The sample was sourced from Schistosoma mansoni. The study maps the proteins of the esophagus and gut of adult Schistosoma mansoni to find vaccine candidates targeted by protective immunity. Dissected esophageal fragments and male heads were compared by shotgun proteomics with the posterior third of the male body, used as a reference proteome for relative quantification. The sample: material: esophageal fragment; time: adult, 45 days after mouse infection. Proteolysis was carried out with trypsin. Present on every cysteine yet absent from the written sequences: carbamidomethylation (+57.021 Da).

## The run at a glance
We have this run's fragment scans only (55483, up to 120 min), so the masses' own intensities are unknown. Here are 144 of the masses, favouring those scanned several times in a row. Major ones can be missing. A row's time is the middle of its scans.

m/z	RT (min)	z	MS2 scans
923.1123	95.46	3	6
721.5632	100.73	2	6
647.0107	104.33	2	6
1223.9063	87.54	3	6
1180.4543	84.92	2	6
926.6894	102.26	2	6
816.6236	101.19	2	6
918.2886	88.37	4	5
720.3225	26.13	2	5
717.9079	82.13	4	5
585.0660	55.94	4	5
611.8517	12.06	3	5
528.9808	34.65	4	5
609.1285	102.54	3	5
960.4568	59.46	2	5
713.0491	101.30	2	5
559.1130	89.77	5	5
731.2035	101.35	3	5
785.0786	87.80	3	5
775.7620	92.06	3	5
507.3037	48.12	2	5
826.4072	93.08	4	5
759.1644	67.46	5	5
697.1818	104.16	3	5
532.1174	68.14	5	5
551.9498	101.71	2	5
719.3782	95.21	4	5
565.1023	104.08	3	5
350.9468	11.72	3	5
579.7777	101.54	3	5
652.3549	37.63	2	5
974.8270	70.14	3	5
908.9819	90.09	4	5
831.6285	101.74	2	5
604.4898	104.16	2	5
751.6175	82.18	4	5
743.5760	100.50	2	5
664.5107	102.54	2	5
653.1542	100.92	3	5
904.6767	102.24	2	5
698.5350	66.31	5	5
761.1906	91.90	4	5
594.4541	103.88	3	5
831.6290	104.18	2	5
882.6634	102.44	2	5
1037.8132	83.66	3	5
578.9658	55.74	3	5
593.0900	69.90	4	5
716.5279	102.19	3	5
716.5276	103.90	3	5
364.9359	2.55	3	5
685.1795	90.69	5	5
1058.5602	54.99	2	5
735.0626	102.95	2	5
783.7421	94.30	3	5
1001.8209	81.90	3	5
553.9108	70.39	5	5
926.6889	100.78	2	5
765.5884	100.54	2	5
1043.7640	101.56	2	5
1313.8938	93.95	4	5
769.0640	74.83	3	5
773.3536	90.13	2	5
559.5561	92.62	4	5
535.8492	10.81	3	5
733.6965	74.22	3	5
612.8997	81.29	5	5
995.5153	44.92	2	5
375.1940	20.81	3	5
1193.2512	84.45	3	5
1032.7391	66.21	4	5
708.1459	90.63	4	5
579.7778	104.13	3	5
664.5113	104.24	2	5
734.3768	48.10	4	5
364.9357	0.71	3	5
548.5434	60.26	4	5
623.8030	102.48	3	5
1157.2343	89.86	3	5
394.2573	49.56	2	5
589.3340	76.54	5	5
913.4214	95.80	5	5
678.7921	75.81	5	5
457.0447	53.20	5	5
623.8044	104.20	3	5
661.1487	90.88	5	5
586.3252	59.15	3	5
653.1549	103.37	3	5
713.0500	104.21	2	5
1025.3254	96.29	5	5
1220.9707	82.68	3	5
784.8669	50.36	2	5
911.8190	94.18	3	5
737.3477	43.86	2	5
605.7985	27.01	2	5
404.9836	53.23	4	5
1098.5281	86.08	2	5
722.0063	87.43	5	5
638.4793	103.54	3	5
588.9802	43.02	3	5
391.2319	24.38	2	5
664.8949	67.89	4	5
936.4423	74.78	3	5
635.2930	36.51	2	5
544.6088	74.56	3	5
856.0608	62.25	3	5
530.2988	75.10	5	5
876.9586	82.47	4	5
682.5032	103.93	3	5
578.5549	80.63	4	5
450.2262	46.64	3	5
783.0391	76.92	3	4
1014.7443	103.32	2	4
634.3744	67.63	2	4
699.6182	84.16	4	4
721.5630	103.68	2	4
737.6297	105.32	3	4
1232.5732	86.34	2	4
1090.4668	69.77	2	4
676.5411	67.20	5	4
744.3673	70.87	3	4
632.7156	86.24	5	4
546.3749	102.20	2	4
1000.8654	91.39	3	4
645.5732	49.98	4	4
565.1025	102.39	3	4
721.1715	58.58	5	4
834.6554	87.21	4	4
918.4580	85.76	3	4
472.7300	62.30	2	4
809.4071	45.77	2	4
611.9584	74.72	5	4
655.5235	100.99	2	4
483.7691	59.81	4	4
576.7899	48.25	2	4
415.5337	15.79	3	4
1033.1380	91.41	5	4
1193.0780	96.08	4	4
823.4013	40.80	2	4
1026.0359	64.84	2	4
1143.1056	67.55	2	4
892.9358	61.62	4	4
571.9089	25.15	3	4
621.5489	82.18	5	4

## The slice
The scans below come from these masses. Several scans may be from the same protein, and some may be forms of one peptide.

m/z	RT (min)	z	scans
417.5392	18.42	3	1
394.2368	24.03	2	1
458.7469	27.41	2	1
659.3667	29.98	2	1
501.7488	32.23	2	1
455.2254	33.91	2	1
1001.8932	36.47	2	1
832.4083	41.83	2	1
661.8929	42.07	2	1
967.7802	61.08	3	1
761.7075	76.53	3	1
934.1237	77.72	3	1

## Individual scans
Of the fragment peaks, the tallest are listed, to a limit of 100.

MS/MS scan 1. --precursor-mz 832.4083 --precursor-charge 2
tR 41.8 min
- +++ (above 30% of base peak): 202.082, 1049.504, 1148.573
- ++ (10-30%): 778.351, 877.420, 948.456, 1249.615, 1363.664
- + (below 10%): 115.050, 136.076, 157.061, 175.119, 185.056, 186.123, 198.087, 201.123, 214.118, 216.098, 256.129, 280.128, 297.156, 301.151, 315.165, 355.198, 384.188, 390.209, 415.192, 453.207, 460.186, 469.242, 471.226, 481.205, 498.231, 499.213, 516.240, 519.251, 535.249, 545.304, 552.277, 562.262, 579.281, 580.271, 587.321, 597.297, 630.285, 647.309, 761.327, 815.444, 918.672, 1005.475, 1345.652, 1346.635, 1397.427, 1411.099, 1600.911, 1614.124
Peaks accounted for: 175.119 y1 | 390.209 y3 | 519.251 y4 | 647.309 y5 | 778.351 y6 | 877.420 y7 | 948.456 y8 | 1049.504 y9 | 1148.573 y10 | 1249.615 y11 | 1363.664 y12 | 202.082 b2 | 301.151 b3 | 415.192 b4 | 516.240 b5 | 630.285 y5-NH3 | 761.327 y6-NH3 | 1345.652 y12-H2O | 1346.635 y12-NH3 | 185.056 b2-NH3 | 498.231 b5-H2O | 499.213 b5-NH3 | 597.297 b6-H2O | 186.123 int. NV-CO | 198.087 int. NT-H2O | 201.123 int. TV | 214.118 int. NV | 216.098 int. NT | 297.156 int. VNT-H2O | 315.165 int. VNT
Candidate sequences: {"SNVNTVTAVMQENTR": "high, 99%"}

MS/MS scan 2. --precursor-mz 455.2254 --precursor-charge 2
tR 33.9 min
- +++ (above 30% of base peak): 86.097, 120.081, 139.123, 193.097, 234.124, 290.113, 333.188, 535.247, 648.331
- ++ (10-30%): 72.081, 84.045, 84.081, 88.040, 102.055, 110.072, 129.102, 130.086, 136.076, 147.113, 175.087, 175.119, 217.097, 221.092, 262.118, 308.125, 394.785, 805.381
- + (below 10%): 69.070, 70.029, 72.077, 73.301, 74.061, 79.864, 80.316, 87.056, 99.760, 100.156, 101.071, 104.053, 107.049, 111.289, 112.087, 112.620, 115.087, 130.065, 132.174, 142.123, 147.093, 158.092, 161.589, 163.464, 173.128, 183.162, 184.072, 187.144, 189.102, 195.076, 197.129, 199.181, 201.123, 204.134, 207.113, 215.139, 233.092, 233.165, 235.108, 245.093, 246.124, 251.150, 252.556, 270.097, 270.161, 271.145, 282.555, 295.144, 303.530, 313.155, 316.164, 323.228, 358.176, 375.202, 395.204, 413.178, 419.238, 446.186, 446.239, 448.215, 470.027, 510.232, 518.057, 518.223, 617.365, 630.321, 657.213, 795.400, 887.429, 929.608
Peaks accounted for: 175.119 y1 | 333.188 y3 | 448.215 y4 | 535.247 y5 | 648.331 y6 | 795.400 y7 | 262.118 b2 | 375.202 b3 | 158.092 y1-NH3 | 316.164 y3-NH3 | 518.223 y5-NH3 | 630.321 y6-H2O | 245.093 b2-NH3 | 358.176 b3-NH3 | 87.056 a1 | 234.124 a2 | 173.128 int. LS-CO | 201.123 int. LS | 74.061 immonium T | 86.097 immonium L/I | 88.040 immonium D | 112.087 immonium R-NH3 | 120.081 immonium F
Candidate sequences: {"NFLSDGTR": "high, 99%"}

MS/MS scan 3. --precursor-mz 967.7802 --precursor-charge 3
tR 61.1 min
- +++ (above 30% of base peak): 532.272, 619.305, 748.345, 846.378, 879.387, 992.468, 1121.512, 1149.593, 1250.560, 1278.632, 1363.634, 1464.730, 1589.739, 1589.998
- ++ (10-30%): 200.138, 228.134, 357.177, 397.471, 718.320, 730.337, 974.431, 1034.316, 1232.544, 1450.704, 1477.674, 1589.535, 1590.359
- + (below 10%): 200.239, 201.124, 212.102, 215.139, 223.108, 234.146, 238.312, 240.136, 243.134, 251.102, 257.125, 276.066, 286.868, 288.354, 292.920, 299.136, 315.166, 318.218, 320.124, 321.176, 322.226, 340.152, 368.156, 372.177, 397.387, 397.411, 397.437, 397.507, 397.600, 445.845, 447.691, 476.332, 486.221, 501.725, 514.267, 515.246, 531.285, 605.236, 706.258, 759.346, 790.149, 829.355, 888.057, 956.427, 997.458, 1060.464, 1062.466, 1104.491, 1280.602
Peaks accounted for: 234.146 y2 | 321.176 y3 | 532.272 y5 | 619.305 y6 | 748.345 y7 | 879.387 y8 | 992.468 y9 | 1121.512 y10 | 1250.560 y11 | 1363.634 y12 | 1477.674 y13 | 223.108 b5²⁺ | 605.236 b6 | 718.320 b7 | 846.378 b8 | 974.431 b9 | 514.267 y5-H2O | 515.246 y5-NH3 | 730.337 y7-H2O | 1104.491 y10-NH3 | 1232.544 y11-H2O | 829.355 b8-NH3 | 956.427 b9-H2O | 200.138 int. LN-CO | 201.124 int. SL | 212.102 int. PN | 215.139 int. LE-CO | 228.134 int. LN | 243.134 int. LE | 251.102 int. SY | 257.125 int. QQ | 276.066 int. DC | 299.136 int. SPN | 315.166 int. SLN | 357.177 int. NLE | 372.177 int. LEE | 486.221 int. NLEE
Candidate sequences: {"SGGKDCLQQSYSLNLEELMESPNSSK": "high, 99%"}

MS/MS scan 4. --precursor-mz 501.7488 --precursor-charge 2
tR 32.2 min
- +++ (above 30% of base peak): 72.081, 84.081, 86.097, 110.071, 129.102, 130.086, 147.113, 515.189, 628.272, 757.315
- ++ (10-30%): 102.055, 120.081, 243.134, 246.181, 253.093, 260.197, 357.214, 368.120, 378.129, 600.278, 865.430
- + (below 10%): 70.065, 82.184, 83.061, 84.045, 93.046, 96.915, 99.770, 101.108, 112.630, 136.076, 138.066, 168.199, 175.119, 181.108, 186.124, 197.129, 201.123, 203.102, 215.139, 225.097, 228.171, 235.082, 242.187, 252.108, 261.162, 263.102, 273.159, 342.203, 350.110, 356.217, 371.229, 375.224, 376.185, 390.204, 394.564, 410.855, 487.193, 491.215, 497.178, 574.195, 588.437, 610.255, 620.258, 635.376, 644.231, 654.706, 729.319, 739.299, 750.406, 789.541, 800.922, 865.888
Peaks accounted for: 147.113 y1 | 246.181 y2 | 375.224 y3 | 635.376 y5 | 750.406 y6 | 865.430 y7 | 253.093 b2 | 368.120 b3 | 515.189 b4 | 628.272 b5 | 757.315 b6 | 129.102 y1-H2O | 130.086 y1-NH3 | 228.171 y2-H2O | 357.214 y3-H2O | 235.082 b2-H2O | 350.110 b3-H2O | 497.178 b4-H2O | 739.299 b6-H2O | 225.097 a2 | 487.193 a4 | 600.278 a5 | 729.319 a6 | 215.139 int. IE-CO | 243.134 int. IE | 261.162 int. FI | 263.102 int. DF | 342.203 int. IEV | 376.185 int. DFI | 378.129 int. DDF | 390.204 int. FIE | 491.215 int. DDFI | 72.081 immonium V | 84.045 immonium E-H2O | 84.081 immonium K-NH3 | 86.097 immonium L/I | 101.108 immonium K | 102.055 immonium E | 110.071 immonium H | 120.081 immonium F
Candidate sequences: {"HDDFIEVK": "high, 99%"}

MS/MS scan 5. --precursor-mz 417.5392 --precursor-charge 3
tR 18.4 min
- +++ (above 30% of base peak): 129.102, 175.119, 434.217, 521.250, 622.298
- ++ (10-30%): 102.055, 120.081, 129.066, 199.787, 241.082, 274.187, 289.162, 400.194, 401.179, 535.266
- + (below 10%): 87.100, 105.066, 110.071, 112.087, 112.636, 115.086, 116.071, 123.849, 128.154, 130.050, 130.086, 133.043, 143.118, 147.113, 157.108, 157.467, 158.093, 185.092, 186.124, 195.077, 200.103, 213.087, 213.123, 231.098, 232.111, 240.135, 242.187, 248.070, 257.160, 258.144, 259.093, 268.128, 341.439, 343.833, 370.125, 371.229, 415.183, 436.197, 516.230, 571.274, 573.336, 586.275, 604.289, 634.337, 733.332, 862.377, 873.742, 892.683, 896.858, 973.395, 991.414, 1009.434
Peaks accounted for: 175.119 y1 | 274.187 y2 | 434.217 y3 | 521.250 y4 | 622.298 y5 | 1009.434 y8 | 242.187 b2 | 371.229 b3 | 157.108 y1-H2O | 158.093 y1-NH3 | 257.160 y2-NH3 | 604.289 y5-H2O | 733.332 y6-H2O | 862.377 y7-H2O | 991.414 y8-H2O | 400.194 b7-H2O²⁺ | 213.087 int. ET-H2O | 231.098 int. ET | 240.135 int. KE-H2O | 241.082 int. EE-H2O | 248.070 int. SC | 258.144 int. KE | 259.093 int. EE | 516.230 int. KEEE | 102.055 immonium E | 112.087 immonium R-NH3 | 133.043 immonium C(cam)
Candidate sequences: {"LKEEETSCVR": "high, 99%"}

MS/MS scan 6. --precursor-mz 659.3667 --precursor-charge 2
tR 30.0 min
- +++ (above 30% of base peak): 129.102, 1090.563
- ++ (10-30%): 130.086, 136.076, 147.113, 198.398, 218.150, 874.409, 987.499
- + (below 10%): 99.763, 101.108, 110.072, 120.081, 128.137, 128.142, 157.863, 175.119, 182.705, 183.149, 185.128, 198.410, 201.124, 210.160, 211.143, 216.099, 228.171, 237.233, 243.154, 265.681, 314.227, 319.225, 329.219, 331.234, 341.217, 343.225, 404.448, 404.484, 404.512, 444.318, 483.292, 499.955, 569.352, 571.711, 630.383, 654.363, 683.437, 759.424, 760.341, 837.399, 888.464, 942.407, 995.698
Peaks accounted for: 147.113 y1 | 218.150 y2 | 331.234 y3 | 444.318 y4 | 630.383 y6 | 759.424 y7 | 888.464 y8 | 1090.563 y10 | 228.171 b2 | 329.219 b3 | 874.409 b8 | 987.499 b9 | 129.102 y1-H2O | 130.086 y1-NH3 | 201.124 y2-NH3 | 210.160 b2-H2O | 211.143 b2-NH3 | 101.108 a1 | 185.128 int. LA
Candidate sequences: {"KVTTEEGELLAK": "high, 99%"}

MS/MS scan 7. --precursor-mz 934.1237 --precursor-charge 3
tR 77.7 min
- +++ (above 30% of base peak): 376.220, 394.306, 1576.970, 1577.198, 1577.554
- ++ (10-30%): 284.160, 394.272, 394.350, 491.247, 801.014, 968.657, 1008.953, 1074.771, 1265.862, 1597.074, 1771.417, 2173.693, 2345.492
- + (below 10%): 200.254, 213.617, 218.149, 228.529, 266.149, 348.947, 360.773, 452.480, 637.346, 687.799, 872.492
Peaks accounted for: 218.149 y2 | 376.220 y4 | 491.247 y5 | 284.160 b3 | 266.149 b3-H2O
Candidate sequences: {"SPVGFTCESFDLRPFDELVLDASAK": "low, 60%", "anything else": "low, 40%"}

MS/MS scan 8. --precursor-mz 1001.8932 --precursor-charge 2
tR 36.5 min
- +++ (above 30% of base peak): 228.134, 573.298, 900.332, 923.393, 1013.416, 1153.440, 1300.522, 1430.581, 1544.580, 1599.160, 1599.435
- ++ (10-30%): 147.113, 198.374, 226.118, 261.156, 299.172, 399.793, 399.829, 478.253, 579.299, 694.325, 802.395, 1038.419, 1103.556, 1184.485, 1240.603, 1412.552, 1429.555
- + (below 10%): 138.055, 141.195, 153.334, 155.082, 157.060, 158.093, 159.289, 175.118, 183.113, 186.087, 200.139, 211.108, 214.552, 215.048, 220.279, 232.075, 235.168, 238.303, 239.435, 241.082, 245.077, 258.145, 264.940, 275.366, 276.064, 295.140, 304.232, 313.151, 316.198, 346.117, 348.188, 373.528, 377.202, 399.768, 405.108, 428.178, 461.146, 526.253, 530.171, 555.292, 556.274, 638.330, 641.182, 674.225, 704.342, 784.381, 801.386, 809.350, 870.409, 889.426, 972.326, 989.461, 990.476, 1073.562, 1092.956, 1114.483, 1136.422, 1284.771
Peaks accounted for: 147.113 y1 | 377.202 y3 | 478.253 y4 | 579.299 y5 | 694.325 y6 | 809.350 y7 | 923.393 y8 | 1038.419 y9 | 1153.440 y10 | 1300.522 y11 | 1429.555 y12 | 1544.580 y13 | 228.134 b2 | 299.172 b3 | 258.145 y2-H2O | 1136.422 y10-NH3 | 211.108 b2-NH3 | 200.139 a2 | 346.117 int. NAC | 405.108 int. CDE | 461.146 int. NACD
Candidate sequences: {"INACDEFDDNDDTTTEK": "high, 99%"}

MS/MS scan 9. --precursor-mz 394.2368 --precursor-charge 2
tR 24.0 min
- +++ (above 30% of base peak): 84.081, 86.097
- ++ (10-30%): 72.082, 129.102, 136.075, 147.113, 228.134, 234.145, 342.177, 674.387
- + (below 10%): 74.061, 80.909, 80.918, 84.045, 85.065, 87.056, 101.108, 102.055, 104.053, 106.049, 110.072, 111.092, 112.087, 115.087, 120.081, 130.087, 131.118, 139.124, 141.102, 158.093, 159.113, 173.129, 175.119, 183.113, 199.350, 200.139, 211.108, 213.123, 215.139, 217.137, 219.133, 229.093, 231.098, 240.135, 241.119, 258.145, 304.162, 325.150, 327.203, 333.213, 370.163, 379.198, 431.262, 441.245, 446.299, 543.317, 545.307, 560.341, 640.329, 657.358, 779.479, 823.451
Peaks accounted for: 147.113 y1 | 234.145 y2 | 333.213 y3 | 446.299 y4 | 560.341 y5 | 674.387 y6 | 228.134 b2 | 342.177 b3 | 129.102 y1-H2O | 130.087 y1-NH3 | 215.139 y4-NH3²⁺ | 543.317 y5-NH3 | 657.358 y6-NH3 | 211.108 b2-NH3 | 325.150 b3-NH3 | 200.139 a2 | 229.093 int. NN | 327.203 int. NLV | 441.245 int. NNLV | 72.082 immonium V | 84.081 immonium K-NH3 | 86.097 immonium L/I | 87.056 immonium N | 101.108 immonium K
Candidate sequences: {"LNNLVSK": "high, 99%"}

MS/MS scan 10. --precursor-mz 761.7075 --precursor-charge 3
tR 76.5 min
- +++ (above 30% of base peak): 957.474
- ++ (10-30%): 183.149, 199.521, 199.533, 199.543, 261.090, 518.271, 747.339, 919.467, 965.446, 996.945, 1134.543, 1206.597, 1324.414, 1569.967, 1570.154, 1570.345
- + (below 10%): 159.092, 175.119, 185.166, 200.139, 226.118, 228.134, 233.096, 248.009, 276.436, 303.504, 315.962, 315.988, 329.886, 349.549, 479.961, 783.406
Peaks accounted for: 175.119 y1 | 518.271 y4 | 747.339 y6 | 957.474 y8 | 261.090 b2 | 965.446 b8 | 233.096 a2
Candidate sequences: {"MELSNYLNIFTPINDQQSR": "fairly high, 90%"}

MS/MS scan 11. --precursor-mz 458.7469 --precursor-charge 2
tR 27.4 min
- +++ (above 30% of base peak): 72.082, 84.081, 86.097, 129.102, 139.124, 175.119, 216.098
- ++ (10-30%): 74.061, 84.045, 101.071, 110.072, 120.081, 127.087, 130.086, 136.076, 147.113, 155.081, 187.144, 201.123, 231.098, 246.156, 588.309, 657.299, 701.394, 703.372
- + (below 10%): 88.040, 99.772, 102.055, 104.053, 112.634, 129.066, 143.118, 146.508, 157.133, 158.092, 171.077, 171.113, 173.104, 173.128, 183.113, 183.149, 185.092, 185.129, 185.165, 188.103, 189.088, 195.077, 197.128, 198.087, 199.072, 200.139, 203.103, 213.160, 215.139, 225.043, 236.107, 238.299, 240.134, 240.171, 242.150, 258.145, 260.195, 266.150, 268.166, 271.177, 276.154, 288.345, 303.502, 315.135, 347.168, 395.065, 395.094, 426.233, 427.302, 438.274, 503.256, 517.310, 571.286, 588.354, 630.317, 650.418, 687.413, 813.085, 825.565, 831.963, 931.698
Peaks accounted for: 175.119 y1 | 347.168 y3 | 588.309 y5 | 701.394 y6 | 216.098 b2 | 158.092 y1-NH3 | 571.286 y5-NH3 | 198.087 b2-H2O | 199.072 b2-NH3 | 74.061 a1 | 188.103 a2 | 84.045 immonium Q-NH3 | 86.097 immonium L/I | 88.040 immonium D | 101.071 immonium Q
Candidate sequences: {"TNIQIGDR": "fairly high, 95%"}

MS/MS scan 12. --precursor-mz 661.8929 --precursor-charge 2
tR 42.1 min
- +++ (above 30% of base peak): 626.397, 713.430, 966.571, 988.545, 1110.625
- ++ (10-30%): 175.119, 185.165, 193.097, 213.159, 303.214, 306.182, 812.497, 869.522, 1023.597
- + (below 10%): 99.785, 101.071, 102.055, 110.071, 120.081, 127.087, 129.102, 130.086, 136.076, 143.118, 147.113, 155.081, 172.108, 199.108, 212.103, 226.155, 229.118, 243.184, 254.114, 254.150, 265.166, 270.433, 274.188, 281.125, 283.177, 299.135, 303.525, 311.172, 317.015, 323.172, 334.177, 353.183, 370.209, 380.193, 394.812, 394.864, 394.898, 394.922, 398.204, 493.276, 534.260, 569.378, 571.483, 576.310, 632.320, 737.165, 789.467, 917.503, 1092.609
Peaks accounted for: 175.119 y1 | 274.188 y2 | 569.378 y5 | 626.397 y6 | 713.430 y7 | 812.497 y8 | 869.522 y9 | 966.571 y10 | 1023.597 y11 | 1110.625 y12 | 213.159 b2 | 1092.609 y12-H2O | 493.276 b6-H2O | 185.165 a2 | 127.087 int. GP-CO | 155.081 int. GP | 212.103 int. GPG | 254.150 int. PGV | 299.135 int. SGPG | 311.172 int. GPGV | 398.204 int. PGVSG
Candidate sequences: {"LVSGPGVSGPVVVR": "high, 99%"}

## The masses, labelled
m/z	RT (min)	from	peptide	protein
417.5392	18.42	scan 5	LKEEETSCVR	Transmembrane protein (A0A5K4F4A3)
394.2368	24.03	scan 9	LNNLVSK	IMP25
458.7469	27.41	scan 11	TNIQIGDR	PDZ domain-containing protein (A0A5K4F910)
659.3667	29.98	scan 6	KVTTEEGELLAK	Rab6, putative (A0A3Q0KRS3)
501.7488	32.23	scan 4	HDDFIEVK	Rab6, putative (A0A3Q0KRS3)
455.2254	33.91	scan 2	NFLSDGTR	IMP25
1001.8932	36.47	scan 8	INACDEFDDNDDTTTEK	Transmembrane protein (A0A5K4F4A3)
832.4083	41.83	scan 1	SNVNTVTAVMQENTR	IMP25
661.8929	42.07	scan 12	LVSGPGVSGPVVVR	PDZ domain-containing protein (A0A5K4F910)
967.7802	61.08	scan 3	SGGKDCLQQSYSLNLEELMESPNSSK	IMP25
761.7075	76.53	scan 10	MELSNYLNIFTPINDQQSR	PDZ domain-containing protein (A0A5K4F910)
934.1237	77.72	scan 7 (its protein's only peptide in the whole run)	SPVGFTCESFDLRPFDELVLDASAK (uncertain)	Protein arginine N-methyltransferase (G4VPC6), if the peptide is right (rests on one peptide)

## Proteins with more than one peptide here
- Scans 1, 2, 3 and 9: 4 peptides of Vesicle-associated membrane protein 7 (IMP25, Q26586). These scans cover residues 84-91, 97-122, 132-146 and 155-161 of its 223 residues.
- Scans 4 and 6: 2 peptides of Rab6, putative (A0A3Q0KRS3). These scans cover residues 132-143 and 181-188 of its 205 residues.
- Scans 5 and 8: 2 peptides of Transmembrane protein (A0A5K4F4A3). These scans cover residues 32-41 and 350-366 of its 369 residues.
- Scans 10, 11 and 12: 3 peptides of PDZ domain-containing protein (A0A5K4F910). These scans cover residues 954-972, 1998-2011 and 2021-2028 of its 2292 residues.